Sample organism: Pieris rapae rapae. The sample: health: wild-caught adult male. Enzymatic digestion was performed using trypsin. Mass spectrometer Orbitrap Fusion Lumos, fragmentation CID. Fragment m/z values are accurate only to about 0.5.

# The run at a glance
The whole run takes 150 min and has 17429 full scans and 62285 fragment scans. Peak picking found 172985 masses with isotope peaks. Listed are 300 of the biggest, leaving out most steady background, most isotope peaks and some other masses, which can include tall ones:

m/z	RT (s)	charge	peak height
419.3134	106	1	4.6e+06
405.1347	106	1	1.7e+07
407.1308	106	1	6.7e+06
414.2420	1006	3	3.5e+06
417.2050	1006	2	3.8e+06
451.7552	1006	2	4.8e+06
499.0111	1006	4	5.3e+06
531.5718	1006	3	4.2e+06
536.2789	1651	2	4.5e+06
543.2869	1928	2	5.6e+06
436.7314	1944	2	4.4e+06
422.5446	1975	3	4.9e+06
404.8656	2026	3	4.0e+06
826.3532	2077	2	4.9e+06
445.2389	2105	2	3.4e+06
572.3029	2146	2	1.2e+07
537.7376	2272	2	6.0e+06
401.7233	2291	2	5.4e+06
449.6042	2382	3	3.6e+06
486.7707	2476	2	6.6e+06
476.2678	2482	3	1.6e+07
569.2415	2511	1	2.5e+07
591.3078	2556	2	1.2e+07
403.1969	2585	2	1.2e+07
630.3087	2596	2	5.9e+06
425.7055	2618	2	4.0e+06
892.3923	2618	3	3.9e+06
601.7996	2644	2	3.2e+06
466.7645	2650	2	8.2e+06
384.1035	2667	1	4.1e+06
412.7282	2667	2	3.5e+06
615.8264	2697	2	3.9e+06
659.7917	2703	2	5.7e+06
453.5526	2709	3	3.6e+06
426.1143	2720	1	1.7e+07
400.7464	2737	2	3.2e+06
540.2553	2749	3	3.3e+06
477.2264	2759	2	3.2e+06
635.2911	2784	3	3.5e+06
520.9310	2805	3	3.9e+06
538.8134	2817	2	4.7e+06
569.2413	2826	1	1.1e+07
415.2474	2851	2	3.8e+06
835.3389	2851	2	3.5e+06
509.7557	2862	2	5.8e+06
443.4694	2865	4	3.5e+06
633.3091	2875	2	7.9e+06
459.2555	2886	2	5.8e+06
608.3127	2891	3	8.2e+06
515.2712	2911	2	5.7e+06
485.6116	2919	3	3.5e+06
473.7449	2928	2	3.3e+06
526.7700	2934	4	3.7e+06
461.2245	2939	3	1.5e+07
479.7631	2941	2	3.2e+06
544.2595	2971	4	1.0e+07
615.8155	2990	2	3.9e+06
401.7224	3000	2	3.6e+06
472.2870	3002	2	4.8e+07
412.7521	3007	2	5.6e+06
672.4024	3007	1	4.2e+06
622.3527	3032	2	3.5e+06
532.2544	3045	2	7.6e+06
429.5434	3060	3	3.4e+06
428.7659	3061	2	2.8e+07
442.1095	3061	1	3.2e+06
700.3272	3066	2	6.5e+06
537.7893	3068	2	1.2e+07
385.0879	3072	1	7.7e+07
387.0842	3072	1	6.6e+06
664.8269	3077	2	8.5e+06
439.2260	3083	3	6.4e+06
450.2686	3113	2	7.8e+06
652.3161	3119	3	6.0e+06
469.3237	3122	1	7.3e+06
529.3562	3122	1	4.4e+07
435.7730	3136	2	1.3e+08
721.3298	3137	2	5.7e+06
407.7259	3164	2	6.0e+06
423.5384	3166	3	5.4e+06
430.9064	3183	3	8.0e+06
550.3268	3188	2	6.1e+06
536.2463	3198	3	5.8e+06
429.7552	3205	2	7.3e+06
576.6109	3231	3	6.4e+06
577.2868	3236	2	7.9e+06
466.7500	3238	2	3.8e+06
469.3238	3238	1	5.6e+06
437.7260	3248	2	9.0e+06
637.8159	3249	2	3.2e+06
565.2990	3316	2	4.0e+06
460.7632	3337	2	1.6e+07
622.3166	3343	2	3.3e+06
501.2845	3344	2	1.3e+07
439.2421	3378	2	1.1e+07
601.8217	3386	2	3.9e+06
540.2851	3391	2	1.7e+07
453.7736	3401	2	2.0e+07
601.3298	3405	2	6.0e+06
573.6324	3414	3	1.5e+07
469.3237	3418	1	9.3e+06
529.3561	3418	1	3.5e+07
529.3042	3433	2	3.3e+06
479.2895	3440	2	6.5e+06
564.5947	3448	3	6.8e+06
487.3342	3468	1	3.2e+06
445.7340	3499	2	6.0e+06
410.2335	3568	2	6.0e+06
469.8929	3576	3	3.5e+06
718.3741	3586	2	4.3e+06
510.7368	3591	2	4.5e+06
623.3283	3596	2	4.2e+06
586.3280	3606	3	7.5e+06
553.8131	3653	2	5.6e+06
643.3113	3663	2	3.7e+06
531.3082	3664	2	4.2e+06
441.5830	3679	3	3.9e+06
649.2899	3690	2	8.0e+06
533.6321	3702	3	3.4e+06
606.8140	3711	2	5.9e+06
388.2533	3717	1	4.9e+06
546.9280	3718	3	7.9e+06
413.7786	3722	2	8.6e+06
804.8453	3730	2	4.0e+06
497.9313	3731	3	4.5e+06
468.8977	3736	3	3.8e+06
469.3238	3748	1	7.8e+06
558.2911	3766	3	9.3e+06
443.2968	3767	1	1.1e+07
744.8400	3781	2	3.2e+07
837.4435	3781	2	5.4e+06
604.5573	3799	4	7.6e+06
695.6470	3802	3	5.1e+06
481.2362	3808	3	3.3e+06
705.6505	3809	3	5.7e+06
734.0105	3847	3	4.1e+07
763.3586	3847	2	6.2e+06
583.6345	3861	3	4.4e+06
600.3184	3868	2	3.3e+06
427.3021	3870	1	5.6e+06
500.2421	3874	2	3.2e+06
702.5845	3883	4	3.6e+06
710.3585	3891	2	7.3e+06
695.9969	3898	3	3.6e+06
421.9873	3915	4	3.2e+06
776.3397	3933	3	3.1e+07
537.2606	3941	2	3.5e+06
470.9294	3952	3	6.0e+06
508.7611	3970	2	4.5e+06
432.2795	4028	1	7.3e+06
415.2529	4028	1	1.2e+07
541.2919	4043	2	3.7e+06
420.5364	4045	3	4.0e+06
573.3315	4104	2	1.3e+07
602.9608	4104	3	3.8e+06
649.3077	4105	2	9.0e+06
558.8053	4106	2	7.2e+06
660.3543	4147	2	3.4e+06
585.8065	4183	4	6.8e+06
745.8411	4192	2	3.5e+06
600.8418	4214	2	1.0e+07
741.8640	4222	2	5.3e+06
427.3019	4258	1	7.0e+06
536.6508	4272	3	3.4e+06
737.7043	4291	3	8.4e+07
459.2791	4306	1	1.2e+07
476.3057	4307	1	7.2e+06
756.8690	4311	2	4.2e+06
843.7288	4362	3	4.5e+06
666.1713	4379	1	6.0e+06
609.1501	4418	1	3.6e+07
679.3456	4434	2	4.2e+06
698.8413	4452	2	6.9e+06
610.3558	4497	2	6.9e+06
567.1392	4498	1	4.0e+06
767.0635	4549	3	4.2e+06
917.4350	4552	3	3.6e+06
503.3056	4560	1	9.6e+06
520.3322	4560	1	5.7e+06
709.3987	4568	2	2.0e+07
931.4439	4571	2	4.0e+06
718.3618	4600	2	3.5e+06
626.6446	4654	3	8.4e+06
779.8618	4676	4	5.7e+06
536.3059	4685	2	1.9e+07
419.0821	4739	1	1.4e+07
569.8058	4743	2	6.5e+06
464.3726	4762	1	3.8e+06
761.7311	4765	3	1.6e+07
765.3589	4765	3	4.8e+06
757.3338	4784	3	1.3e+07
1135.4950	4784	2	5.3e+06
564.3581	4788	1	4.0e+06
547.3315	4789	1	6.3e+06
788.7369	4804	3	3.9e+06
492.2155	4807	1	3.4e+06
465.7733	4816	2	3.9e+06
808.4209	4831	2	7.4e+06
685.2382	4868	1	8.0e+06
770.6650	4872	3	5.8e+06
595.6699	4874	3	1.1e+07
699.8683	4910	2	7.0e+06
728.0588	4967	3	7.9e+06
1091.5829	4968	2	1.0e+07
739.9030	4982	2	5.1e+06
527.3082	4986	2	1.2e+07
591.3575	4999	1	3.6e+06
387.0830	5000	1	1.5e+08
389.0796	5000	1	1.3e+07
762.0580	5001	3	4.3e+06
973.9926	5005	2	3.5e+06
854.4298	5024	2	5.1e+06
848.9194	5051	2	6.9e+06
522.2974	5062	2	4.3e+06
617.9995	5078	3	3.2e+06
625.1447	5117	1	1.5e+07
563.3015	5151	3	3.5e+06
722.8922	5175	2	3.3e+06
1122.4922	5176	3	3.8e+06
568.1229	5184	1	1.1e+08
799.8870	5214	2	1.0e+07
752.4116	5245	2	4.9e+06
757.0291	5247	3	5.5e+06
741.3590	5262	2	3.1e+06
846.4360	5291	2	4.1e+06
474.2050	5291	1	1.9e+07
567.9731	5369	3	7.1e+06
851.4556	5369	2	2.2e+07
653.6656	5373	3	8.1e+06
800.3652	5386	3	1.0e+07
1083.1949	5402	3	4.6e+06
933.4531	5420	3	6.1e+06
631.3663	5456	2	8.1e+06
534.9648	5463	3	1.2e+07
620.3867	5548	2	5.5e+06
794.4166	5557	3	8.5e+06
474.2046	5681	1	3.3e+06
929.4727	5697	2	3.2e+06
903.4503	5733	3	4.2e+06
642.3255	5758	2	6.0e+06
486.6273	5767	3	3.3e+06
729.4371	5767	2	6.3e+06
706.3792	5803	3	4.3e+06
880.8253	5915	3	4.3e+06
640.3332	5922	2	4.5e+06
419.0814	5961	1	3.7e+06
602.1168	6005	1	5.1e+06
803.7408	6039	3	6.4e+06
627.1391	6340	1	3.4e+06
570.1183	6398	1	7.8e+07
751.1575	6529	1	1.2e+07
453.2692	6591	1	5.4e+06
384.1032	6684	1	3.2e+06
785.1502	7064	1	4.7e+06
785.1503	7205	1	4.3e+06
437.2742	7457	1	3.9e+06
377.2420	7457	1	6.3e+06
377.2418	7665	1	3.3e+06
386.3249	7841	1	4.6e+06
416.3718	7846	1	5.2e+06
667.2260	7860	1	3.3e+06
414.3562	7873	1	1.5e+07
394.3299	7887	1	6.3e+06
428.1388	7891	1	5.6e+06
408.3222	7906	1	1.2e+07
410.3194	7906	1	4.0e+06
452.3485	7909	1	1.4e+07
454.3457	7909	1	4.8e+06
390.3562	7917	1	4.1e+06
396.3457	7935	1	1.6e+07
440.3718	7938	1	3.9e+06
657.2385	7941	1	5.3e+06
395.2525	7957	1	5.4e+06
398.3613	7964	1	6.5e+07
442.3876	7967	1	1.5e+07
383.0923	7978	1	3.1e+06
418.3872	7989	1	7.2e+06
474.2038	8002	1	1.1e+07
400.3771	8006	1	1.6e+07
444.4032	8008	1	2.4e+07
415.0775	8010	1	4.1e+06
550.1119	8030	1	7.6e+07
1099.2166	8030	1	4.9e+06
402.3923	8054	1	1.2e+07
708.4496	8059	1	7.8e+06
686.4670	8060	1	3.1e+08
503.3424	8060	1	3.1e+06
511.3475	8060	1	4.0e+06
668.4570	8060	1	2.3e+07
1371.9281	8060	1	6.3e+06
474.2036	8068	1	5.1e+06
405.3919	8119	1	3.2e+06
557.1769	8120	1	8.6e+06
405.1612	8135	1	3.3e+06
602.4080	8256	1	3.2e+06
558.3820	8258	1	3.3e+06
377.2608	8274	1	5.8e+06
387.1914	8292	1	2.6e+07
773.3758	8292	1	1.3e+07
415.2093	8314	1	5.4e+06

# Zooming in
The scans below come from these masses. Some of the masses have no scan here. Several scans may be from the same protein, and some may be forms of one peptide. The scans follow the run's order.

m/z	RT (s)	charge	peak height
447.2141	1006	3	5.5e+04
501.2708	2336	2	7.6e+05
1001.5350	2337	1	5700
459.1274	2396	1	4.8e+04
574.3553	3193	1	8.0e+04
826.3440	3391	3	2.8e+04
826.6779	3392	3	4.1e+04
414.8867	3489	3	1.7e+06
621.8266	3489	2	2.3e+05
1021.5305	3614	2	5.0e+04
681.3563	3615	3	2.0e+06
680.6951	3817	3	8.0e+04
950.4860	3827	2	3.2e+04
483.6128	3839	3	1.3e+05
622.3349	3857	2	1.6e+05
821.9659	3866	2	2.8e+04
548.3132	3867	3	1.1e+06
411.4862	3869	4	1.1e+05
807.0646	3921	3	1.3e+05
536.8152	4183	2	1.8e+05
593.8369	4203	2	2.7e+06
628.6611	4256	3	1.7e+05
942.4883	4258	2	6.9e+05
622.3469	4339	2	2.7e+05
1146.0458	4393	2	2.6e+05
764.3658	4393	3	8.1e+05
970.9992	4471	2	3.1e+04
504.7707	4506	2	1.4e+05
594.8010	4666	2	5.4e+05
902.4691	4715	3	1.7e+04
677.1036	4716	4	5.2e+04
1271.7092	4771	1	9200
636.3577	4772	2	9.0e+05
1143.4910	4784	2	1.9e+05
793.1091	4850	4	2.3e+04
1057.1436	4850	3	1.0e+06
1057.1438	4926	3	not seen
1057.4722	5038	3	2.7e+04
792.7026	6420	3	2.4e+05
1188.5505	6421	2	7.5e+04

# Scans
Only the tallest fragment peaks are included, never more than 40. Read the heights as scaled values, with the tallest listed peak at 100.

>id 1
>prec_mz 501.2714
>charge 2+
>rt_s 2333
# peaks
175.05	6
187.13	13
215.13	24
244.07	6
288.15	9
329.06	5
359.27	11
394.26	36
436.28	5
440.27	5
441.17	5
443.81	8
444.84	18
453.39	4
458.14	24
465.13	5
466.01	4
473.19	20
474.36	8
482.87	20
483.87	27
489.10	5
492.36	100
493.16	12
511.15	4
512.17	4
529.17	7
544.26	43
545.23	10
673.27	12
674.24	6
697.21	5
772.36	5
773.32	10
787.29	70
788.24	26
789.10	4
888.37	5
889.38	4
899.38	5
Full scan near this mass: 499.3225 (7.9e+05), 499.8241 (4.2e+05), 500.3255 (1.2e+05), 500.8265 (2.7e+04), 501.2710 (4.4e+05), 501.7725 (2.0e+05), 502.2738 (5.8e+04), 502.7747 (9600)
Fragment ions:
* 175.05 = y1 +R
* 288.15 = y2 +L
* 359.27 = y3 +A
* 473.19 = y4 +N
* 544.26 = y5 +A
* 673.27 = y6 +E
* 787.29 = y7 +N
* 394.26 = y7++
* 888.37 = y8 +T
* 444.84 = y8++
* 215.13 = b2 +LT
* 329.06 = b3 +N
* 458.14 = b4 +E
* 529.17 = b5 +A
* 440.27 = b4-H2O
* 511.15 = b5-H2O
* 697.21 = b7-NH3
* 187.13 = a2
* 492.36 = prec-H2O++
* 474.36 = y4 isotope
* 545.23 = y5 isotope
* 674.24 = y6 isotope
* 788.24 = y7 isotope
Interpretation: LTNEANALR
Confidence: confident
Source protein: a variant or close relative of Uncharacterized protein (PIBRA_LOCUS3012, A0A9P0T2Z9, Pieris brassicae)

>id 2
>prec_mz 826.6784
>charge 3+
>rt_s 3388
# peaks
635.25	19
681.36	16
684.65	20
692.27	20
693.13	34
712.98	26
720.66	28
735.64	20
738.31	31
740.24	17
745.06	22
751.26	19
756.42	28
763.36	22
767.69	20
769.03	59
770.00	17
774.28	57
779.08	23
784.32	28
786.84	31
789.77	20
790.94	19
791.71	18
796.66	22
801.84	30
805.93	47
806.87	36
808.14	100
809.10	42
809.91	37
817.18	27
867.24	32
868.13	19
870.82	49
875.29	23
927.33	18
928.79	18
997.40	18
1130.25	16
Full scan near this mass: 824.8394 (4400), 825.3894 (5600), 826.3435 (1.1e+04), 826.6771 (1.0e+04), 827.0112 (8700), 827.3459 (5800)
Fragment ions:
* 738.31 = y6
* 867.24 = y7 +E
* 684.65 = y11++
* 720.66 = y12++ +A
* 801.84 = y13++ +Y
* 875.29 = b8
* 635.25 = b11++ +YAC(cam)
* 756.42 = b13++ +QN
* 805.93 = b14++ +V
* 870.82 = b15++ +E
* 868.13 = y7 isotope
Interpretation: KEDNGMSLYAC(cam)QNVEMDC(cam)QGK with an M+1 precursor
Confidence: probable
Source protein: Uncharacterized protein (PIBRA_LOCUS3012, A0A9P0T2Z9, Pieris brassicae)

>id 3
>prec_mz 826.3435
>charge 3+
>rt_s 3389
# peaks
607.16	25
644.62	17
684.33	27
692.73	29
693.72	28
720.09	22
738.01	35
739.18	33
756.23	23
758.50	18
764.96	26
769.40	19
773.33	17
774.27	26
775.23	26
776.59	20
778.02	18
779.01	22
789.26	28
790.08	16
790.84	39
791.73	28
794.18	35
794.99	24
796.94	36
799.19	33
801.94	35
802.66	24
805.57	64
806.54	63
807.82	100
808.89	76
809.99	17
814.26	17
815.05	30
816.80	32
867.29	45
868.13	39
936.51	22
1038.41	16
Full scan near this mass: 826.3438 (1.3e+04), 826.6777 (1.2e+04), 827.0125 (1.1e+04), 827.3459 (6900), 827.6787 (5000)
Fragment ions:
* 607.16 = y5
* 738.01 = y6 +M
* 867.29 = y7 +E
* 801.94 = y13++
* 1038.41 = b9
* 756.23 = b13++
* 720.09 = y12++ or y6-H2O
Interpretation: KEDNGMSLYAC(cam)QNVEMDC(cam)QGK
Confidence: probable
Source protein: Uncharacterized protein (PIBRA_LOCUS3012, A0A9P0T2Z9, Pieris brassicae)

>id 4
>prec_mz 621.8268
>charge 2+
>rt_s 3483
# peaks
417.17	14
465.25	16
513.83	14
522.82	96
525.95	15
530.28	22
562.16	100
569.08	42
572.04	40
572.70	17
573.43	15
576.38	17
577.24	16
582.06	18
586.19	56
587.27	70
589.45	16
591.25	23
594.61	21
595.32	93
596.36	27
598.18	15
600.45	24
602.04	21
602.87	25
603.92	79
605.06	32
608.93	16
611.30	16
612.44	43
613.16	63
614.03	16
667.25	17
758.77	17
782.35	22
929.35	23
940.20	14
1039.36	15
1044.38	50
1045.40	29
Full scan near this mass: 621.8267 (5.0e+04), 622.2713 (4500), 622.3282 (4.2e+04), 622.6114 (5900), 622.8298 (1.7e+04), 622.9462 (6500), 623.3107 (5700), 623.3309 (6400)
Fragment ions:
* 417.17 = y4
* 530.28 = y5 +L
* 667.25 = y6 +H
* 782.35 = y7 +D
* 929.35 = y8 +F
* 465.25 = y8++
* 1044.38 = y9 +D
* 522.82 = y9++
* 576.38 = b5
* 940.20 = b8 +HLN
* 1039.36 = b9 +V
* 613.16 = prec-H2O++
* 1045.40 = y9 isotope
Interpretation: VVDFDHLNVGK
Confidence: confident
Source protein: Uncharacterized protein (PIBRA_LOCUS3012, A0A9P0T2Z9, Pieris brassicae)

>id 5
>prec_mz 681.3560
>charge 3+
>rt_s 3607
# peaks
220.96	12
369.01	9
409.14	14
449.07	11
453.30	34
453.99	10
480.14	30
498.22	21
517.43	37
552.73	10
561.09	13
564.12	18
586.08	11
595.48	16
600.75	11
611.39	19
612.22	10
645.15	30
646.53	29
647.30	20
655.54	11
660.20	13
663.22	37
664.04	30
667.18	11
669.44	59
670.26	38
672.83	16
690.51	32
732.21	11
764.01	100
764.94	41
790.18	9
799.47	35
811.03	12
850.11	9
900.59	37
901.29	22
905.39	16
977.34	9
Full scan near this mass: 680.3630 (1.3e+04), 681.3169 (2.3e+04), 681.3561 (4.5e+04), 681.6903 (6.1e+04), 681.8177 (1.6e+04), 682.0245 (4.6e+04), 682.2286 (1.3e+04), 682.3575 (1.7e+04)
Fragment ions:
* 905.39 = y8
* 517.43 = y9++ +K
* 611.39 = y11++ +TS
* 690.51 = y13++ +SA
* 764.01 = y14++ +F
* 799.47 = y15++ +A
* 850.11 = y16++ +T
* 900.59 = y17++ +T
* 600.75 = y17+++
* 663.22 = b6
* 498.22 = b5-H2O
* 672.83 = b13-H2O++
Interpretation: EITTAFSATSKPQGTAYLR
Confidence: confident
Source protein: Uncharacterized protein (PIBRA_LOCUS3012, A0A9P0T2Z9, Pieris brassicae)

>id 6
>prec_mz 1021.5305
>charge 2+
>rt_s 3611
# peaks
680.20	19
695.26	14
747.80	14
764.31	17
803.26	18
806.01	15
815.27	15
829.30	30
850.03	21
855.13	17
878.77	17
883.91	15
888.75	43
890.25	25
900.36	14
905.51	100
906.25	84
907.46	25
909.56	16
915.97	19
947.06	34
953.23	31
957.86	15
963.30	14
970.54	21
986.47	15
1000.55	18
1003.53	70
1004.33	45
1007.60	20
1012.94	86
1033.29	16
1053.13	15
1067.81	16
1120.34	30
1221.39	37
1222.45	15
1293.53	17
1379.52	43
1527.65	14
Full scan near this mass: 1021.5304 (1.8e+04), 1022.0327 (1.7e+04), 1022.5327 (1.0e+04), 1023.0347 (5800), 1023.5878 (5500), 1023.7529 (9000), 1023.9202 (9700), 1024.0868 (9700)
Same neutral mass as scan 5, at another charge and at about the same time. The peaks in common include that scan's y8, y16++ and y17++.
Fragment ions:
* 680.20 = y6
* 905.51 = y8 +PQ
* 1033.29 = y9 +K
* 1120.34 = y10 +S
* 1221.39 = y11 +T
* 1379.52 = y13 +SA
* 850.03 = y16++ +TAF
* 900.36 = y17++ +T
* 803.26 = b8-H2O
* 1222.45 = y11 isotope
Interpretation: EITTAFSATSKPQGTAYLR
Confidence: confident
Source protein: Uncharacterized protein (PIBRA_LOCUS3012, A0A9P0T2Z9, Pieris brassicae)

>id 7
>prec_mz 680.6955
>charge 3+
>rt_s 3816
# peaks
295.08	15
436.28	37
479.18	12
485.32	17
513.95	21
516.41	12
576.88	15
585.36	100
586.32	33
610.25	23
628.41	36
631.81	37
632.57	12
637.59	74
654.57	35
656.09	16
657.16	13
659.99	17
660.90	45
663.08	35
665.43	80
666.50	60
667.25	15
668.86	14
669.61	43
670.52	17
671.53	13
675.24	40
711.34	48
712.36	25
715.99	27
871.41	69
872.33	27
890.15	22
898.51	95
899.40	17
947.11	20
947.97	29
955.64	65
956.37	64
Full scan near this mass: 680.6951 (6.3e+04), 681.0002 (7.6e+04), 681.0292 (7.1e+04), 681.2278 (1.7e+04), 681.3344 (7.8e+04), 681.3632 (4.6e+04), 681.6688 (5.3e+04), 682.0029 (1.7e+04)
Fragment ions:
* 479.18 = y4
* 675.24 = y6 +PV
* 871.41 = y8 +PV
* 436.28 = y8++
* 516.41 = y9++ +C(cam)
* 665.43 = y12++ +PSN
* 715.99 = y13++ +T
* 610.25 = b5
* 711.34 = b6 +T
* 585.36 = b10++
* 947.97 = b17++
* 712.36 = b6 isotope
* 872.33 = y8 isotope
Interpretation: RIINITPSNC(cam)PVPVNMSK
Confidence: probable
Source protein: Uncharacterized protein (PIBRA_LOCUS3012, A0A9P0T2Z9, Pieris brassicae)

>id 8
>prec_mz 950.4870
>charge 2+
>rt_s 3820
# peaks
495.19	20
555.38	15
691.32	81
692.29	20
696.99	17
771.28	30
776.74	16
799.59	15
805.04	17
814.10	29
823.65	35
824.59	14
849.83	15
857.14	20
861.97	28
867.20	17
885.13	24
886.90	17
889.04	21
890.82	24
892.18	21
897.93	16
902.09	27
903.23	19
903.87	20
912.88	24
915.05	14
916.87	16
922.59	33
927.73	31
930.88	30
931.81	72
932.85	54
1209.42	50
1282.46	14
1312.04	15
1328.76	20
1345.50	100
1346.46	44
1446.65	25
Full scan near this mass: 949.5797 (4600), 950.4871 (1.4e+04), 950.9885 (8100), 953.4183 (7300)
Fragment ions:
* 495.19 = y4
* 691.32 = y6 +PV
* 1345.50 = y12
* 1446.65 = y13 +T
* 555.38 = b5
* 692.29 = y6 isotope
* 1346.46 = y12 isotope
Interpretation: IINITPSNC(cam)PVPVNM(ox)SK
Confidence: probable
Source protein: Uncharacterized protein (PIBRA_LOCUS3012, A0A9P0T2Z9, Pieris brassicae)

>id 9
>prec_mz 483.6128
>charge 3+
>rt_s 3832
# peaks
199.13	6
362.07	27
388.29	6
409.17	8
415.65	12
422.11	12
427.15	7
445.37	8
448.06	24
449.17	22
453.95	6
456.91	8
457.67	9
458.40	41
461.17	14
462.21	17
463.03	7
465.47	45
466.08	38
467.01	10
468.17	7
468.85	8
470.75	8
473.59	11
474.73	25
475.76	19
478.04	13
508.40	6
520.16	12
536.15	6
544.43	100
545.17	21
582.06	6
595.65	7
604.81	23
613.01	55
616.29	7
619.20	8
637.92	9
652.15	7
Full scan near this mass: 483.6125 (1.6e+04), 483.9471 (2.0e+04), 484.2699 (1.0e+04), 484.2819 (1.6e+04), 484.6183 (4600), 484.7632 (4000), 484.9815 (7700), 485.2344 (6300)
Fragment ions:
* 520.16 = y4
* 544.43 = y9++
* 613.01 = y10++ +H
* 362.07 = b3 +(pyro)-QIH
* 415.65 = b7++
* 465.47 = b8++ +V
* 595.65 = b10++ +FI
* 652.15 = b11++ +L
Interpretation: (pyro)-QIHPQKDVFILK
Confidence: likely
Source protein: Uncharacterized protein (PIBRA_LOCUS3012, A0A9P0T2Z9, Pieris brassicae), if the peptide is right

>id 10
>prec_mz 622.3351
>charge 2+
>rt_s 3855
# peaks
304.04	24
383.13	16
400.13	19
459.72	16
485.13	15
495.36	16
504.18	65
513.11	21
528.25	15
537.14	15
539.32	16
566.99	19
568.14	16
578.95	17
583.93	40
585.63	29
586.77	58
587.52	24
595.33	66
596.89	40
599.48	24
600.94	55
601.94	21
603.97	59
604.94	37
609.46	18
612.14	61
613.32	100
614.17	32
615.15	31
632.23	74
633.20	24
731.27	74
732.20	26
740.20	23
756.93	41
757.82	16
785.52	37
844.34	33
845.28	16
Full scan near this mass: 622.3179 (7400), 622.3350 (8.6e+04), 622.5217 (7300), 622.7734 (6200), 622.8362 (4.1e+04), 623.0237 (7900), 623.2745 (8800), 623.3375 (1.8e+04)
Fragment ions:
* 304.04 = y2 +ER
* 504.18 = y4 +SI
* 632.23 = y5 +Q
* 731.27 = y6 +V
* 844.34 = y7 +L
* 537.14 = y9++ +ND
* 513.11 = b5
* 612.14 = b6 +V
* 740.20 = b7 +Q
* 383.13 = b4-NH3
* 485.13 = a5
* 400.13 = b4 or y3-NH3
* 613.32 = prec-H2O++
* 633.20 = y5 isotope
* 732.20 = y6 isotope
* 845.28 = y7 isotope
Interpretation: LGNDLVQSIER
Confidence: confident
Source protein: Uncharacterized protein (PIBRA_LOCUS1244, A0A9P0SSG9, Pieris brassicae)

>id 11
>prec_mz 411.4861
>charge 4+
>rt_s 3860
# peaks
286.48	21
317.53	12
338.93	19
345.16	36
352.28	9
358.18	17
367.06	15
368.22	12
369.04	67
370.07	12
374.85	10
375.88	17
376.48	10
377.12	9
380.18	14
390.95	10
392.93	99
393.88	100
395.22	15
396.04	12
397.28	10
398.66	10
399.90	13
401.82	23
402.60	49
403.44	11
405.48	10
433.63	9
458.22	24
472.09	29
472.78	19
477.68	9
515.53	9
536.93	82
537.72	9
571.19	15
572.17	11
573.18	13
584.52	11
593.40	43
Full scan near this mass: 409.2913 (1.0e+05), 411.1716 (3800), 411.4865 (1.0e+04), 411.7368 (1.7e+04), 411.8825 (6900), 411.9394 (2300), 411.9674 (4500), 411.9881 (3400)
Fragment ions:
* 345.16 = y3 +TPK
* 458.22 = y4 +I
* 536.93 = b9++
* 593.40 = b10++ +L
* 472.09 = b8++ or y8++
* 571.19 = y5 or b5-NH3
Interpretation: DKKTDLEIELITPK
Confidence: probable
Source protein: Uncharacterized protein (PIBRA_LOCUS3012, A0A9P0T2Z9, Pieris brassicae)

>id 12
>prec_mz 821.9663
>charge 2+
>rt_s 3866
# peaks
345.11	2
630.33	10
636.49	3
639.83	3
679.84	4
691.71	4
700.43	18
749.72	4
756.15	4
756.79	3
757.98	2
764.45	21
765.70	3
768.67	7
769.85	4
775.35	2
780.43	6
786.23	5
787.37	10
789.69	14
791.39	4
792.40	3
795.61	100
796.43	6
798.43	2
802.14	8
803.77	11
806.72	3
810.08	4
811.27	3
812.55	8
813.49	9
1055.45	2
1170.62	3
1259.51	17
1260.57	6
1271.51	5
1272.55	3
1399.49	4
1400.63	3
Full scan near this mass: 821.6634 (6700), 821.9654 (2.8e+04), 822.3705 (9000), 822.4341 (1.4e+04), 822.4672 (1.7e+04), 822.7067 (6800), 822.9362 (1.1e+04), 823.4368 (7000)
Fragment ions:
* 345.11 = y3 +TPK
* 1170.62 = y10
* 1271.51 = y11 +T
* 636.49 = y11++
* 764.45 = y13++ +KK
* 1272.55 = y11 isotope
Interpretation: DKKTDLEIELITPK
Confidence: confident
Source protein: Uncharacterized protein (PIBRA_LOCUS3012, A0A9P0T2Z9, Pieris brassicae)

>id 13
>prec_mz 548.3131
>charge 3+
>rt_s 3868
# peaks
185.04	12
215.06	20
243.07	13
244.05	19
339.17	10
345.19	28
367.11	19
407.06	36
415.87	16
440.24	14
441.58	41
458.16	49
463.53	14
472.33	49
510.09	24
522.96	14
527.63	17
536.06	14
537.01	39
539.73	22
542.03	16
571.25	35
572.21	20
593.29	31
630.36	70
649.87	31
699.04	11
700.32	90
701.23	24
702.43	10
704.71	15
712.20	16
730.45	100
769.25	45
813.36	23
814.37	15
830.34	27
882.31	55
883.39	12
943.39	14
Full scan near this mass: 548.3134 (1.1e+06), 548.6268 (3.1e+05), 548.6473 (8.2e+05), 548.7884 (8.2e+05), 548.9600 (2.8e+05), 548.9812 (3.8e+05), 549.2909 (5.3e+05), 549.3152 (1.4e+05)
Same neutral mass as scan 11, in a different charge state and at about the same time. Recurring here: scan 11's b9++, b10++, y3 and y4.
Fragment ions:
* 345.19 = y3 +TPK
* 458.16 = y4 +I
* 571.25 = y5 +L
* 813.36 = y7 +IE
* 407.06 = y7++
* 510.09 = y13+++
* 830.34 = b7
* 415.87 = b7++
* 943.39 = b8 +I
* 472.33 = b8++
* 537.01 = b9++ +E
* 593.29 = b10++ +L
* 649.87 = b11++ +I
* 440.24 = y4-H2O
* 527.63 = b9-H2O++
* 244.05 = y2 or b2
* 814.37 = y7 isotope
Interpretation: DKKTDLEIELITPK
Confidence: confident
Source protein: Uncharacterized protein (PIBRA_LOCUS3012, A0A9P0T2Z9, Pieris brassicae)

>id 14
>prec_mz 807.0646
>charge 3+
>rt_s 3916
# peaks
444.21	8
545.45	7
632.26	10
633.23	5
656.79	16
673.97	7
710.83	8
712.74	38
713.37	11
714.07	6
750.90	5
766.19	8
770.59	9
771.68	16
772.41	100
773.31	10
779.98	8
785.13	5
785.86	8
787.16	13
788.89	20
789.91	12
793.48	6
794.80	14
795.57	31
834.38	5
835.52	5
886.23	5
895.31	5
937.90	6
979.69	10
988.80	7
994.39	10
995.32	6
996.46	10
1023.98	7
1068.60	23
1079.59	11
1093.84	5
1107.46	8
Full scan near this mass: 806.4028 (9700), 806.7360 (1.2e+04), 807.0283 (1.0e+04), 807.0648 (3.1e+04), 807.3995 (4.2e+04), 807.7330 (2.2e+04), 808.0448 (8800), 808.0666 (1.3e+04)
Fragment ions:
* 444.21 = y4
* 632.26 = y6 +ST
* 834.38 = y8 +TT
* 994.39 = y9 +C(cam)
* 1107.46 = y10 +I
* 772.41 = b6
* 656.79 = b11++
* 713.37 = b12++ +I
* 793.48 = b13++ +C(cam)
* 937.90 = b16++ +TTS
* 633.23 = y6 isotope
* 773.31 = b6 isotope
* 995.32 = y9 isotope
Interpretation: KWAEEQPTDNIIC(cam)TTSTPLSK
Confidence: probable
Source protein: Uncharacterized protein (PIBRA_LOCUS3012, A0A9P0T2Z9, Pieris brassicae)

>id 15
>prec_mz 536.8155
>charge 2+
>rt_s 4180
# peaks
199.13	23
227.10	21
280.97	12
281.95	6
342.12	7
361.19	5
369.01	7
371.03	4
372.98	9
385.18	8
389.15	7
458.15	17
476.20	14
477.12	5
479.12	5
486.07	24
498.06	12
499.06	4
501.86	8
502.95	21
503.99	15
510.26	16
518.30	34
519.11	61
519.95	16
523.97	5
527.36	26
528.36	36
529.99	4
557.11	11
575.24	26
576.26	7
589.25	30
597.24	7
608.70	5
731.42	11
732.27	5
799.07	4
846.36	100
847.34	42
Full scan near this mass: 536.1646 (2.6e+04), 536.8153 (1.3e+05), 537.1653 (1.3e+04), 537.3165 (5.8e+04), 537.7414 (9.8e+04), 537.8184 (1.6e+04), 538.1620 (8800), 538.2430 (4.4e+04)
Fragment ions:
* 361.19 = y3 +LTK
* 476.20 = y4 +D
* 575.24 = y5 +V
* 731.42 = y7 +GV
* 846.36 = y8 +D
* 227.10 = b2 +LI
* 342.12 = b3 +D
* 597.24 = b6 +GVV
* 458.15 = y4-H2O
* 199.13 = a2
* 477.12 = y4 isotope
* 576.26 = y5 isotope
* 732.27 = y7 isotope
* 847.34 = y8 isotope
Interpretation: LIDGVVDLTK
Confidence: confident
Source protein: Uncharacterized protein (PIBRA_LOCUS1244, A0A9P0SSG9, Pieris brassicae)

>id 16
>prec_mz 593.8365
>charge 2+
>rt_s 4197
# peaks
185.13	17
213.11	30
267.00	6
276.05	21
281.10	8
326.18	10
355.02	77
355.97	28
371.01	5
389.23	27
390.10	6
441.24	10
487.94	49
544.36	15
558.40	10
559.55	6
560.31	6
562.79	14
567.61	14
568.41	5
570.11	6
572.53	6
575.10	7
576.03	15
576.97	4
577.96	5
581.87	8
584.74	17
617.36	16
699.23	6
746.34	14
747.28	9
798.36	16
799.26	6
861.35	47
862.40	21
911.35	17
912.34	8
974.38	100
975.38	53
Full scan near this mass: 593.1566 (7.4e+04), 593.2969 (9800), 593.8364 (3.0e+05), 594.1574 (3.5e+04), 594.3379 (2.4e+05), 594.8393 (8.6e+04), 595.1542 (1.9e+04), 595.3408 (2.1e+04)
Fragment ions:
* 276.05 = y2 +TR
* 389.23 = y3 +L
* 617.36 = y5 +EV
* 746.34 = y6 +E
* 861.35 = y7 +D
* 974.38 = y8 +L
* 487.94 = y8++
* 544.36 = y9++ +L
* 213.11 = b2 +VL
* 326.18 = b3 +L
* 441.24 = b4 +D
* 570.11 = b5 +E
* 699.23 = b6 +E
* 798.36 = b7 +V
* 911.35 = b8 +L
* 185.13 = a2
* 584.74 = prec-H2O++
* 390.10 = y3 isotope
* 799.26 = b7 isotope
* 862.40 = y7 isotope
* 912.34 = b8 isotope
* 975.38 = y8 isotope
Interpretation: VLLDEEVLTR
Confidence: confident
Source protein: Uncharacterized protein (PIBRA_LOCUS3012, A0A9P0T2Z9, Pieris brassicae)

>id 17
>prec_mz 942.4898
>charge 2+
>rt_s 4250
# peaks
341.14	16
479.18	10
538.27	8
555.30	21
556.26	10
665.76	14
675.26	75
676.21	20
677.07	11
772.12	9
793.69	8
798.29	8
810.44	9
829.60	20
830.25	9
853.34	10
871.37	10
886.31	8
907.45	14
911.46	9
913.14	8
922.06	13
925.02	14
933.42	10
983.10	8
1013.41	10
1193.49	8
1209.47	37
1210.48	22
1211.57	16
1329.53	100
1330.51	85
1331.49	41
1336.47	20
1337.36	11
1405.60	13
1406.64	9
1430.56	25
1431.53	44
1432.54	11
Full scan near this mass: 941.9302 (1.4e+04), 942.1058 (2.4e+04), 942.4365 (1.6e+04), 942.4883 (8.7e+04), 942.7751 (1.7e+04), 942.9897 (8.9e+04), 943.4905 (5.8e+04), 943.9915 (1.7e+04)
Against scan 8, this peptide measures about 15.99 Da lighter. Recurring here: scan 8's b5. Moved by the same mass: that scan's y4 to 479.18, y6 to 675.26, y12 to 1329.53, y13 to 1430.56.
Fragment ions:
* 479.18 = y4
* 675.26 = y6 +PV
* 871.37 = y8 +PV
* 1329.53 = y12
* 665.76 = y12++
* 1430.56 = y13 +T
* 829.60 = y15++ +NI
* 341.14 = b3 +IIN
* 555.30 = b5 +IT
* 1013.41 = b9
* 1209.47 = b11 +PV
* 1405.60 = b13 +PV
* 538.27 = b5-NH3
* 853.34 = b8 or y8-H2O
* 933.42 = prec-H2O++
* 556.26 = b5 isotope
* 676.21 = y6 isotope
* 1210.48 = b11 isotope
* 1330.51 = y12 isotope
* 1406.64 = b13 isotope
Interpretation: IINITPSNC(cam)PVPVNMSK
Confidence: confident
Source protein: Uncharacterized protein (PIBRA_LOCUS3012, A0A9P0T2Z9, Pieris brassicae)

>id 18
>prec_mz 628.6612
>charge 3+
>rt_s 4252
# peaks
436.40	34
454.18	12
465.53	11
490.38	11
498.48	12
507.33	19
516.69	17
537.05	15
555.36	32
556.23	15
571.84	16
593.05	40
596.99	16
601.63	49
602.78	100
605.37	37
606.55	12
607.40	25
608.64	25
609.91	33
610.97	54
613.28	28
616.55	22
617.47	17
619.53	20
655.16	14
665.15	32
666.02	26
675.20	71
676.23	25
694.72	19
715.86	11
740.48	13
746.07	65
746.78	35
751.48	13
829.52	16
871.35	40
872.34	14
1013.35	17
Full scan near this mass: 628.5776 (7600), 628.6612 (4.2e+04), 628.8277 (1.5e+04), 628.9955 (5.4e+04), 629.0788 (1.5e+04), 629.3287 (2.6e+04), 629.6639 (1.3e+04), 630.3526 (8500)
The same neutral mass as scan 17, in a different charge state and at about the same time. Recurring here: that scan's b5, b9, y6, y8 and y15++.
Fragment ions:
* 675.20 = y6
* 871.35 = y8 +PV
* 436.40 = y8++
* 516.69 = y9++ +C(cam)
* 616.55 = y11++ +SN
* 665.15 = y12++ +P
* 715.86 = y13++ +T
* 829.52 = y15++ +NI
* 454.18 = b4
* 555.36 = b5 +T
* 1013.35 = b9
* 605.37 = b11++ +PV
* 751.48 = b14-H2O++
* 507.33 = b9++ or y9-H2O++
* 556.23 = b5 isotope
* 676.23 = y6 isotope
* 872.34 = y8 isotope
Interpretation: IINITPSNC(cam)PVPVNMSK
Confidence: probable
Source protein: Uncharacterized protein (PIBRA_LOCUS3012, A0A9P0T2Z9, Pieris brassicae)

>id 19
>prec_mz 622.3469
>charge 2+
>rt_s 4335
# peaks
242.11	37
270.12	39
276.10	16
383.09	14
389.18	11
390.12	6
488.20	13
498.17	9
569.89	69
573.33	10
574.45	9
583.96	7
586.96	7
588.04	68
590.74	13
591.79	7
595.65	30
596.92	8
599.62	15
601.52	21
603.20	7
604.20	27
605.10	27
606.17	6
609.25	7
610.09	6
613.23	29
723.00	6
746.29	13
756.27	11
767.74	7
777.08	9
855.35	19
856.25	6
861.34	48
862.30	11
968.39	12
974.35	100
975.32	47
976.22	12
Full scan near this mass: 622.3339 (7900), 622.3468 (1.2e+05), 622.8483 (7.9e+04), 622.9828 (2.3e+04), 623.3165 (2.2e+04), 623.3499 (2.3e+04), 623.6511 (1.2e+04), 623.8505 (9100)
Against scan 16, the neutral mass is about 57.02 Da heavier. The peaks in common include scan 16's y2, y3, y6, y7 and y8. Moved by the same mass: scan 16's b2 to 270.12, b3 to 383.09, b4 to 498.17, b6 to 756.27, b7 to 855.35.
Fragment ions:
* 276.10 = y2 +TR
* 389.18 = y3 +L
* 488.20 = y4 +V
* 746.29 = y6 +EE
* 861.34 = y7 +D
* 974.35 = y8 +L
* 270.12 = b2 +(cam)-VL
* 383.09 = b3 +L
* 498.17 = b4 +D
* 756.27 = b6 +EE
* 855.35 = b7 +V
* 968.39 = b8 +L
* 609.25 = b5-H2O
* 242.11 = a2
* 613.23 = prec-H2O++
* 856.25 = b7 isotope
* 862.30 = y7 isotope
* 975.32 = y8 isotope
Interpretation: (cam)-VLLDEEVLTR
Confidence: possible
Source protein: Uncharacterized protein (PIBRA_LOCUS3012, A0A9P0T2Z9, Pieris brassicae), if the peptide is right

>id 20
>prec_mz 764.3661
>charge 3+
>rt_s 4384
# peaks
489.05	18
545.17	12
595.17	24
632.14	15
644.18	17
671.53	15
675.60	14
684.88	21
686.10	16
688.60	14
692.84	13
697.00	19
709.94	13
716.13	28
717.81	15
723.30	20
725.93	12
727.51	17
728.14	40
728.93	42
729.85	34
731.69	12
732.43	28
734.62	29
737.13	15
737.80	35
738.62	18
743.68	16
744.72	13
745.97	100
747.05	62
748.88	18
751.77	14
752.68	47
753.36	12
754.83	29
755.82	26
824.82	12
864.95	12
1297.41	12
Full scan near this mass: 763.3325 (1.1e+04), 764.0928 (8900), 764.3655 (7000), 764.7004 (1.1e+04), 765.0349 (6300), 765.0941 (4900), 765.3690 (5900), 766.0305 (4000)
Fragment ions:
* 632.14 = y6
* 824.82 = y15++
* 644.18 = b5
* 1297.41 = b11
* 723.30 = b6-H2O
* 864.95 = b15-H2O++
Interpretation: WAEEQPTDNIIC(cam)TTSTPLSK
Confidence: possible
Source protein: Uncharacterized protein (PIBRA_LOCUS3012, A0A9P0T2Z9, Pieris brassicae), if the peptide is right

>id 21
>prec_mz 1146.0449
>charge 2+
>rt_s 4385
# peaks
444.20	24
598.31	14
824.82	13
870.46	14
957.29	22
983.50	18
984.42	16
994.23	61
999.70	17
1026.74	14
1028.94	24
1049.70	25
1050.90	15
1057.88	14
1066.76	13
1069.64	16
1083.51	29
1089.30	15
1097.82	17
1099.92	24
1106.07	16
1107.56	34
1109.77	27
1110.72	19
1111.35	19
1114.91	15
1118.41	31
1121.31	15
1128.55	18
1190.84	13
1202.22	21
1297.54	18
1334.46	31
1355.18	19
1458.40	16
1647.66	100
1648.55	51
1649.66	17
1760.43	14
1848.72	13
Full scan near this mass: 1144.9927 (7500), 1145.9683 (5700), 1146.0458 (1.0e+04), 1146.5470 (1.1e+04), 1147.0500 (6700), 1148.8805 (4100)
Relative to scan 14, this peptide measures about 128.10 Da lighter. The peaks in common include scan 14's y4, y9 and y10.
Fragment ions:
* 444.20 = y4
* 994.23 = y9
* 1107.56 = y10 +I
* 1334.46 = y12 +NI
* 1647.66 = y15 +PTD
* 957.29 = b8
* 1297.54 = b11 +NII
* 1648.55 = y15 isotope
Interpretation: WAEEQPTDNIIC(cam)TTSTPLSK
Confidence: probable
Source protein: Uncharacterized protein (PIBRA_LOCUS3012, A0A9P0T2Z9, Pieris brassicae)

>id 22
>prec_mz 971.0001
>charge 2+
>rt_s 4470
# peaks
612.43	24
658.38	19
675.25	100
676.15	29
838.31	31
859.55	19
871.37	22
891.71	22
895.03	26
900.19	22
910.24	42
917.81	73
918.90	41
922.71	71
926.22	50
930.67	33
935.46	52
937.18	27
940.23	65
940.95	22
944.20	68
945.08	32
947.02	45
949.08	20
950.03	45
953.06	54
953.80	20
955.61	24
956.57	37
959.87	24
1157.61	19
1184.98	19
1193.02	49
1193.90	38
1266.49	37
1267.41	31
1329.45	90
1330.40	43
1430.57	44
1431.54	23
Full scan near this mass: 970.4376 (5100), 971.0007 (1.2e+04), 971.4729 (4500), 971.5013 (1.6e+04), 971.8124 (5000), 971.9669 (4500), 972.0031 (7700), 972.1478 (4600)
Fragment ions:
* 675.25 = y6
* 871.37 = y8 +PV
* 1329.45 = y12
* 1430.57 = y13 +T
* 612.43 = b5
* 910.24 = b8 +PSN
* 1266.49 = b11 +C(cam)PV
* 676.15 = y6 isotope
* 1267.41 = b11 isotope
* 1330.40 = y12 isotope
* 1431.54 = y13 isotope
Interpretation: (cam)-IINITPSNC(cam)PVPVNMSK
Confidence: unlikely
Source protein: Uncharacterized protein (PIBRA_LOCUS3012, A0A9P0T2Z9, Pieris brassicae), if the peptide is right

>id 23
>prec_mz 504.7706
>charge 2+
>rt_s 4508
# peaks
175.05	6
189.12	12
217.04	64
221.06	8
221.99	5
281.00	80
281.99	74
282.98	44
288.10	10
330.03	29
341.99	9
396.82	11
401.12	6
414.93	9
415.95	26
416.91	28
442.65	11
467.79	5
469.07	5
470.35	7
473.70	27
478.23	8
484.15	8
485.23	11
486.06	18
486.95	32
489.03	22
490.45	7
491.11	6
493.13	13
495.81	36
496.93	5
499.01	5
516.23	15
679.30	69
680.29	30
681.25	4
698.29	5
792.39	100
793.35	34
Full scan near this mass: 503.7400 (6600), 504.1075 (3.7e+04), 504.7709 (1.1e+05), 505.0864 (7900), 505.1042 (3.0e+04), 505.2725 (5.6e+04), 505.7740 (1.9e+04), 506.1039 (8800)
Fragment ions:
* 175.05 = y1 +R
* 288.10 = y2 +L
* 401.12 = y3 +L
* 516.23 = y4 +D
* 679.30 = y5 +Y
* 792.39 = y6 +I
* 396.82 = y6++
* 217.04 = b2 +SE
* 330.03 = b3 +I
* 493.13 = b4 +Y
* 189.12 = a2
* 495.81 = prec-H2O++
* 680.29 = y5 isotope
* 793.35 = y6 isotope
Interpretation: SEIYDLLR
Confidence: confident
Source protein: Uncharacterized protein (PIBRA_LOCUS1244, A0A9P0SSG9, Pieris brassicae)

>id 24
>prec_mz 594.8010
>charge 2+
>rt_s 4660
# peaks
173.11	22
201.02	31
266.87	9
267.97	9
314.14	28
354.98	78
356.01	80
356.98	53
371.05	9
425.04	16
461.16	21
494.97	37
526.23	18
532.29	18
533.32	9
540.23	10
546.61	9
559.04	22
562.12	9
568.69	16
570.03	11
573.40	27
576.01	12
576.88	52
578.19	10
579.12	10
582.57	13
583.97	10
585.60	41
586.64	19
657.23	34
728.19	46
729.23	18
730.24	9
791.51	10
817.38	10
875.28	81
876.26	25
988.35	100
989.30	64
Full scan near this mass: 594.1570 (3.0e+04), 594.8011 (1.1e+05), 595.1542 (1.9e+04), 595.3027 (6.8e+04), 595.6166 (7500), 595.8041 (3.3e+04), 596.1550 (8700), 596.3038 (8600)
Fragment ions:
* 425.04 = y3 +YDK
* 526.23 = y4 +T
* 657.23 = y5 +M
* 728.19 = y6 +A
* 875.28 = y7 +F
* 988.35 = y8 +L
* 494.97 = y8++
* 201.02 = b2 +SI
* 314.14 = b3 +L
* 461.16 = b4 +F
* 532.29 = b5 +A
* 173.11 = a2
* 585.60 = prec-H2O++
* 729.23 = y6 isotope
* 876.26 = y7 isotope
* 989.30 = y8 isotope
Interpretation: SILFAMTYDK
Confidence: confident
Source protein: Uncharacterized protein (PIBRA_LOCUS3012, A0A9P0T2Z9, Pieris brassicae)

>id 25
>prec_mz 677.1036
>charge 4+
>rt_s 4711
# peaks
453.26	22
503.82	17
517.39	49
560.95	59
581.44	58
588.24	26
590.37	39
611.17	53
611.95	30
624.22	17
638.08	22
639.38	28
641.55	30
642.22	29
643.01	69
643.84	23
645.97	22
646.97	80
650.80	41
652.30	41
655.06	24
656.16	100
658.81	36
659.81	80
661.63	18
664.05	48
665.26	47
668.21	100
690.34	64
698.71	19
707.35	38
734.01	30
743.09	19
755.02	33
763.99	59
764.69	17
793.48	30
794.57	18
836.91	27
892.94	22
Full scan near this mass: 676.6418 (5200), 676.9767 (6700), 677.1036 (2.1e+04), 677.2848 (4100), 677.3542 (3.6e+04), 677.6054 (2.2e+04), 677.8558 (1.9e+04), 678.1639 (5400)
Fragment ions:
* 453.26 = y8++
* 646.97 = y12++
* 690.34 = y13++ +S
* 763.99 = y14++ +F
* 590.37 = b11++
* 664.05 = b12++ +F
* 707.35 = b13++ +S
* 743.09 = b14++ +A
* 836.91 = b16++ +TS
* 655.06 = b12-H2O++
* 793.48 = b7 or b15++
Interpretation: MSFLGKEITTAFSATSKPQGTAYLR
Confidence: probable
Source protein: Uncharacterized protein (PIBRA_LOCUS3012, A0A9P0T2Z9, Pieris brassicae)

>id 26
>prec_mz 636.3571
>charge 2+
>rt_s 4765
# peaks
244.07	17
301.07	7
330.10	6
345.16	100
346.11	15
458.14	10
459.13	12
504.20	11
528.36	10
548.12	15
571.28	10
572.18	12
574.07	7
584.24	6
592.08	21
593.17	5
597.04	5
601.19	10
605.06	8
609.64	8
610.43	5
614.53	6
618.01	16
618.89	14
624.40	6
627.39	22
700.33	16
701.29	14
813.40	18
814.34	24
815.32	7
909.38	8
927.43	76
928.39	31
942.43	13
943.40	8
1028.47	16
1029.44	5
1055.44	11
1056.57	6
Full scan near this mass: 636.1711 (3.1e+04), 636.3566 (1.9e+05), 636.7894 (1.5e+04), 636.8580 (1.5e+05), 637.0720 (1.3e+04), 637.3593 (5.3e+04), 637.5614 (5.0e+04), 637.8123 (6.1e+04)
Compared with scan 13, the neutral mass is about 371.22 Da lighter. Recurring here: scan 13's y3, y4, y5 and y7. Shifted by that mass: that scan's b7 to 459.13 (b4 here), b8 to 572.18 (b5 here).
Fragment ions:
* 244.07 = y2 +PK
* 345.16 = y3 +T
* 458.14 = y4 +I
* 571.28 = y5 +L
* 700.33 = y6 +E
* 813.40 = y7 +I
* 942.43 = y8 +E
* 1055.44 = y9 +L
* 528.36 = y9++
* 330.10 = b3 +TDL
* 459.13 = b4 +E
* 572.18 = b5 +I
* 701.29 = b6 +E
* 814.34 = b7 +L
* 927.43 = b8 +I
* 1028.47 = b9 +T
* 909.38 = b8-H2O
* 627.39 = prec-H2O++
* 815.32 = b7 isotope
* 928.39 = b8 isotope
* 943.40 = y8 isotope
* 1029.44 = b9 isotope
* 1056.57 = y9 isotope
Interpretation: TDLEIELITPK
Confidence: confident
Source protein: Uncharacterized protein (PIBRA_LOCUS3012, A0A9P0T2Z9, Pieris brassicae)

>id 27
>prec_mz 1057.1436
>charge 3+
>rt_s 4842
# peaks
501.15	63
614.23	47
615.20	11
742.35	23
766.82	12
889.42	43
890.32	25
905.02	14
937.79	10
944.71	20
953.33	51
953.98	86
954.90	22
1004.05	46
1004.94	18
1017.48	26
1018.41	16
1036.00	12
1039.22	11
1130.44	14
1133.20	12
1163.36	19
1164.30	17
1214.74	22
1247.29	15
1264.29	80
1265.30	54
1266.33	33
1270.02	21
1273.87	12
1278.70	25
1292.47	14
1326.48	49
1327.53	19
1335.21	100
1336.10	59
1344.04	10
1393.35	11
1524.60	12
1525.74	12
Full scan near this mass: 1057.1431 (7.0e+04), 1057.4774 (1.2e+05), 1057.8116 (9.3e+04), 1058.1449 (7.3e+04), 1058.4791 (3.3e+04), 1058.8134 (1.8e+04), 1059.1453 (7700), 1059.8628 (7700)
Fragment ions:
* 501.15 = y4
* 614.23 = y5 +L
* 742.35 = y6 +Q
* 889.42 = y7 +F
* 1017.48 = y8 +Q
* 1130.44 = y9 +I
* 766.82 = y13++
* 905.02 = y15++ +YN
* 953.33 = y16++ +P
* 1004.05 = y17++ +T
* 1133.20 = y19++ +EE
* 1344.04 = y22++ +C(cam)TC(cam)
* 1163.36 = b9
* 1264.29 = b10 +T
* 1524.60 = b12 +PY
* 1214.74 = b20++
* 1278.70 = b21++ +Q
* 1335.21 = b22++ +L
* 615.20 = y5 isotope
* 890.32 = y7 isotope
* 1018.41 = y8 isotope
* 1164.30 = b9 isotope
* 1265.30 = b10 isotope
* 1525.74 = b12 isotope
Interpretation: IQELC(cam)TC(cam)EETPYNTGDQIQFQLPNDR
Confidence: probable
Source protein: Uncharacterized protein (PIBRA_LOCUS3012, A0A9P0T2Z9, Pieris brassicae)

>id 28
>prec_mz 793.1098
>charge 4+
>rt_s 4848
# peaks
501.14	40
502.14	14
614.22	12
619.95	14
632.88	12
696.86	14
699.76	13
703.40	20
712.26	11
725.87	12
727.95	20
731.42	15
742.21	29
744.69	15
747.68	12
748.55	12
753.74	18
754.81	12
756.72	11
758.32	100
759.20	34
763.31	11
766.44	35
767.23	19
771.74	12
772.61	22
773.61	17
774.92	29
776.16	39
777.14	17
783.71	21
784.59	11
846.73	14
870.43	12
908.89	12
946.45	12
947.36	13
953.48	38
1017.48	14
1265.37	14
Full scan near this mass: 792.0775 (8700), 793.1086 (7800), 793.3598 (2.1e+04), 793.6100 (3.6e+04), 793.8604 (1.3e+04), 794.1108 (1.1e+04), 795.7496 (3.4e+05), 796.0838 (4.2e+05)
The same neutral mass as scan 27, at another charge and at about the same time. Recurring here: scan 27's y4, y5, y6, y8, y13++ and y16++.
Fragment ions:
* 501.14 = y4
* 614.22 = y5 +L
* 742.21 = y6 +Q
* 1017.48 = y8 +QF
* 766.44 = y13++
* 953.48 = y16++ +PYN
* 870.43 = b14++
* 947.36 = b16-H2O++
* 502.14 = y4 isotope
Interpretation: IQELC(cam)TC(cam)EETPYNTGDQIQFQLPNDR
Confidence: possible
Source protein: Uncharacterized protein (PIBRA_LOCUS3012, A0A9P0T2Z9, Pieris brassicae), if the peptide is right

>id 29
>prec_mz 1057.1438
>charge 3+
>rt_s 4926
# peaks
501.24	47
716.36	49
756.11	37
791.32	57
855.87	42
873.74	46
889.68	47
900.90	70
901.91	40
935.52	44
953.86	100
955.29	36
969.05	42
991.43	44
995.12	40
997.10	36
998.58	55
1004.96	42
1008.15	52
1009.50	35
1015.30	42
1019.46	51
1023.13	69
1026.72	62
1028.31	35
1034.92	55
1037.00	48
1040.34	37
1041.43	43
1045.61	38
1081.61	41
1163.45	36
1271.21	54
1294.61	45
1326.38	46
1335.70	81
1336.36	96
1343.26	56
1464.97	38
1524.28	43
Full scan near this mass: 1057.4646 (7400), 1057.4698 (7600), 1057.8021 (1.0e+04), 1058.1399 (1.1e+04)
The same precursor as scan 27. Shared peaks include that scan's b9, y4 and y7.
Fragment ions:
* 501.24 = y4
* 889.68 = y7 +FQL
* 953.86 = y16++
* 1464.97 = y24++
* 1163.45 = b9
* 1326.38 = b22-H2O++
Interpretation: IQELC(cam)TC(cam)EETPYNTGDQIQFQLPNDR
Confidence: probable
Source protein: Uncharacterized protein (PIBRA_LOCUS3012, A0A9P0T2Z9, Pieris brassicae)

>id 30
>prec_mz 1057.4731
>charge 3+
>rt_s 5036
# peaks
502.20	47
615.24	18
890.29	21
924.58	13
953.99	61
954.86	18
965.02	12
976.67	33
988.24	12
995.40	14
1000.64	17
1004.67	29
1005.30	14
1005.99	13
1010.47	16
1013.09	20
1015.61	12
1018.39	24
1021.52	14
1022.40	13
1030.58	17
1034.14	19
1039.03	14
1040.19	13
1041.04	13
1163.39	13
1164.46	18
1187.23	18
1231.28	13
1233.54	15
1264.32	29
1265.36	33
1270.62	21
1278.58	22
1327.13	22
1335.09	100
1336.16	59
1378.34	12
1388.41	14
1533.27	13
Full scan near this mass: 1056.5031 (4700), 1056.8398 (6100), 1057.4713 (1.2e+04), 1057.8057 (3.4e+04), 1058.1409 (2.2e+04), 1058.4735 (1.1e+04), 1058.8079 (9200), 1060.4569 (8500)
Against scan 27, the neutral mass is about 0.99 Da heavier. The peaks in common include scan 27's b9, b21++ and b22++.
Fragment ions:
* 502.20 = y4
* 615.24 = y5 +L
* 890.29 = y7 +FQ
* 1018.39 = y8 +Q
* 953.99 = y16++
* 1004.67 = y17++ +T
* 1034.14 = b8
* 1163.39 = b9 +E
* 1278.58 = b21++
* 1335.09 = b22++ +L
* 995.40 = y17-H2O++
* 1264.32 = b10 or y21++
Interpretation: IQELC(cam)TC(cam)EETPYNTGDQIQFQLPN(deam)DR
Confidence: probable
Source protein: Uncharacterized protein (PIBRA_LOCUS3012, A0A9P0T2Z9, Pieris brassicae)

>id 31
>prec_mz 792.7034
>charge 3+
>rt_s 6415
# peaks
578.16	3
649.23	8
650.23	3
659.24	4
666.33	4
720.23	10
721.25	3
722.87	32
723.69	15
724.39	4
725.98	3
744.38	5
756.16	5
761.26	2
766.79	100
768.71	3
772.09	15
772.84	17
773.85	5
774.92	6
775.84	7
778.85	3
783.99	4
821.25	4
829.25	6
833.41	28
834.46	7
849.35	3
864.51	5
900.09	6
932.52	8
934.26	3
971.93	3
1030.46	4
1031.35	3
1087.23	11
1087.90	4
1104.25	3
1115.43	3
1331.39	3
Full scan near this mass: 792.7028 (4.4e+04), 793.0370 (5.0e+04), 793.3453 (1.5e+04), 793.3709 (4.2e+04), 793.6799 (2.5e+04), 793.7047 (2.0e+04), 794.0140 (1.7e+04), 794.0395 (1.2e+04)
Fragment ions:
* 578.16 = y5
* 649.23 = y6 +A
* 720.23 = y7 +A
* 833.41 = y8 +I
* 932.52 = y9 +V
* 1331.39 = b10
* 666.33 = b10++
* 722.87 = b11++ +L
* 772.09 = b12++ +V
* 864.51 = b14++ +IA
* 1030.46 = b17++ +ANF
* 1087.23 = b18++ +L
* 1115.43 = b19++ +G
* 650.23 = y6 isotope
* 721.25 = y7 isotope
* 834.46 = y8 isotope
Interpretation: C(cam)DC(cam)FELDYNNLVIAANFLGK
Confidence: probable
Source protein: Uncharacterized protein (PIBRA_LOCUS3012, A0A9P0T2Z9, Pieris brassicae)

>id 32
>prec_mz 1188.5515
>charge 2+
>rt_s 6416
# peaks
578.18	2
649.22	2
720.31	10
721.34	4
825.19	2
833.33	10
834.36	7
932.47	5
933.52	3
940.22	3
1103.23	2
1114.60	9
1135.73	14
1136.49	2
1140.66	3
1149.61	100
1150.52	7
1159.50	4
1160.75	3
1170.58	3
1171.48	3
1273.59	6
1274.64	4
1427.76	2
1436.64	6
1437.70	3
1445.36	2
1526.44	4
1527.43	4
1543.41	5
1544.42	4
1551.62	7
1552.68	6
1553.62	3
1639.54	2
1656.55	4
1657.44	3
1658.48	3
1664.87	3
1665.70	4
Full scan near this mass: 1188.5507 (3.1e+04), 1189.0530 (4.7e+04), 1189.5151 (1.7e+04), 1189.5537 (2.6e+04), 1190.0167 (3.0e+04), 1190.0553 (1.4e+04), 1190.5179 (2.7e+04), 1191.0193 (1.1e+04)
The same neutral mass as scan 31, in a different charge state and at about the same time. Shared peaks include that scan's y5, y6, y7, y8 and y9.
Fragment ions:
* 578.18 = y5
* 649.22 = y6 +A
* 720.31 = y7 +A
* 833.33 = y8 +I
* 932.47 = y9 +V
* 1159.50 = y11 +NL
* 1273.59 = y12 +N
* 1436.64 = y13 +Y
* 1551.62 = y14 +D
* 1664.87 = y15 +L
* 825.19 = b6
* 940.22 = b7 +D
* 1103.23 = b8 +Y
* 1543.41 = b12
* 1656.55 = b13 +I
* 1526.44 = b12-NH3
* 1639.54 = b13-NH3
* 721.34 = y7 isotope
* 933.52 = y9 isotope
* 1274.64 = y12 isotope
* 1437.70 = y13 isotope
* 1527.43 = b12-NH3 isotope
* 1544.42 = b12 isotope
* 1552.68 = y14 isotope
* 1657.44 = b13 isotope
Interpretation: C(cam)DC(cam)FELDYNNLVIAANFLGK
Confidence: confident
Source protein: Uncharacterized protein (PIBRA_LOCUS3012, A0A9P0T2Z9, Pieris brassicae)

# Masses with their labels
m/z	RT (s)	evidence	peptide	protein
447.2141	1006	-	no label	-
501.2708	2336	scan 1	LTNEANALR	a variant or close relative of Uncharacterized protein (A0A9P0T2Z9)
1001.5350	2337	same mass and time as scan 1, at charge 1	LTNEANALR	a variant or close relative of Uncharacterized protein (A0A9P0T2Z9)
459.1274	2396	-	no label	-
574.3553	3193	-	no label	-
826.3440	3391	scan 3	KEDNGMSLYAC(cam)QNVEMDC(cam)QGK	Uncharacterized protein (A0A9P0T2Z9)
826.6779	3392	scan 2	KEDNGMSLYAC(cam)QNVEMDC(cam)QGK with an M+1 precursor	Uncharacterized protein (A0A9P0T2Z9)
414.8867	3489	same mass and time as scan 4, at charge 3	VVDFDHLNVGK	Uncharacterized protein (A0A9P0T2Z9)
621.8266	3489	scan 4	VVDFDHLNVGK	Uncharacterized protein (A0A9P0T2Z9)
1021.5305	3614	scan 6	EITTAFSATSKPQGTAYLR	Uncharacterized protein (A0A9P0T2Z9)
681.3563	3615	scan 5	EITTAFSATSKPQGTAYLR	Uncharacterized protein (A0A9P0T2Z9)
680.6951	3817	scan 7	RIINITPSNC(cam)PVPVNMSK	Uncharacterized protein (A0A9P0T2Z9)
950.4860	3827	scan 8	IINITPSNC(cam)PVPVNM(ox)SK	Uncharacterized protein (A0A9P0T2Z9)
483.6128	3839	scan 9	(pyro)-QIHPQKDVFILK (uncertain)	Uncharacterized protein (A0A9P0T2Z9), if the peptide is right
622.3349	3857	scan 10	LGNDLVQSIER	Uncharacterized protein (A0A9P0SSG9)
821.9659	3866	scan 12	DKKTDLEIELITPK	Uncharacterized protein (A0A9P0T2Z9)
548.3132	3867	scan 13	DKKTDLEIELITPK	Uncharacterized protein (A0A9P0T2Z9)
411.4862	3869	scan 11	DKKTDLEIELITPK	Uncharacterized protein (A0A9P0T2Z9)
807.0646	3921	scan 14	KWAEEQPTDNIIC(cam)TTSTPLSK	Uncharacterized protein (A0A9P0T2Z9)
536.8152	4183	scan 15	LIDGVVDLTK	Uncharacterized protein (A0A9P0SSG9)
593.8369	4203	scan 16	VLLDEEVLTR	Uncharacterized protein (A0A9P0T2Z9)
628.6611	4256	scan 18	IINITPSNC(cam)PVPVNMSK	Uncharacterized protein (A0A9P0T2Z9)
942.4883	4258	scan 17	IINITPSNC(cam)PVPVNMSK	Uncharacterized protein (A0A9P0T2Z9)
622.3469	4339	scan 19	(cam)-VLLDEEVLTR (uncertain)	Uncharacterized protein (A0A9P0T2Z9), if the peptide is right
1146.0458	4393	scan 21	WAEEQPTDNIIC(cam)TTSTPLSK	Uncharacterized protein (A0A9P0T2Z9)
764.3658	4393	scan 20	WAEEQPTDNIIC(cam)TTSTPLSK (uncertain)	Uncharacterized protein (A0A9P0T2Z9), if the peptide is right
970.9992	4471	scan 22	(cam)-IINITPSNC(cam)PVPVNMSK (only a guess)	Uncharacterized protein (A0A9P0T2Z9), if the peptide is right
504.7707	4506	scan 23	SEIYDLLR	Uncharacterized protein (A0A9P0SSG9)
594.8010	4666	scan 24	SILFAMTYDK	Uncharacterized protein (A0A9P0T2Z9)
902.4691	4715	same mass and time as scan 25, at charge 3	MSFLGKEITTAFSATSKPQGTAYLR	Uncharacterized protein (A0A9P0T2Z9)
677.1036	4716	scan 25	MSFLGKEITTAFSATSKPQGTAYLR	Uncharacterized protein (A0A9P0T2Z9)
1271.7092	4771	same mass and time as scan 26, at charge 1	TDLEIELITPK	Uncharacterized protein (A0A9P0T2Z9)
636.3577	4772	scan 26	TDLEIELITPK	Uncharacterized protein (A0A9P0T2Z9)
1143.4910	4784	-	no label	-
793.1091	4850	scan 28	IQELC(cam)TC(cam)EETPYNTGDQIQFQLPNDR (uncertain)	Uncharacterized protein (A0A9P0T2Z9), if the peptide is right
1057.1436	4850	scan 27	IQELC(cam)TC(cam)EETPYNTGDQIQFQLPNDR	Uncharacterized protein (A0A9P0T2Z9)
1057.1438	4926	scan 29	IQELC(cam)TC(cam)EETPYNTGDQIQFQLPNDR	Uncharacterized protein (A0A9P0T2Z9)
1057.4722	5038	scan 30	IQELC(cam)TC(cam)EETPYNTGDQIQFQLPN(deam)DR	Uncharacterized protein (A0A9P0T2Z9)
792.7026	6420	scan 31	C(cam)DC(cam)FELDYNNLVIAANFLGK	Uncharacterized protein (A0A9P0T2Z9)
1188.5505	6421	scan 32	C(cam)DC(cam)FELDYNNLVIAANFLGK	Uncharacterized protein (A0A9P0T2Z9)

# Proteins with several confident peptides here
- Scans 1, 2, 3, 4, 5, 6, 7, 8, 11, 12, 13, 14, 16, 17, 18, 21, 24, 25, 26, 27, 29, 30, 31 and 32: 15 peptides of Uncharacterized protein (PIBRA_LOCUS3012, A0A9P0T2Z9, Pieris brassicae) or of its close relatives. Scans 9, 19, 20, 22 and 28 may belong here too.
- Scans 10, 15 and 23: 3 peptides of Uncharacterized protein (PIBRA_LOCUS1244, A0A9P0SSG9, Pieris brassicae). These scans cover residues 343-353, 463-470 and 504-513 of its 626 residues.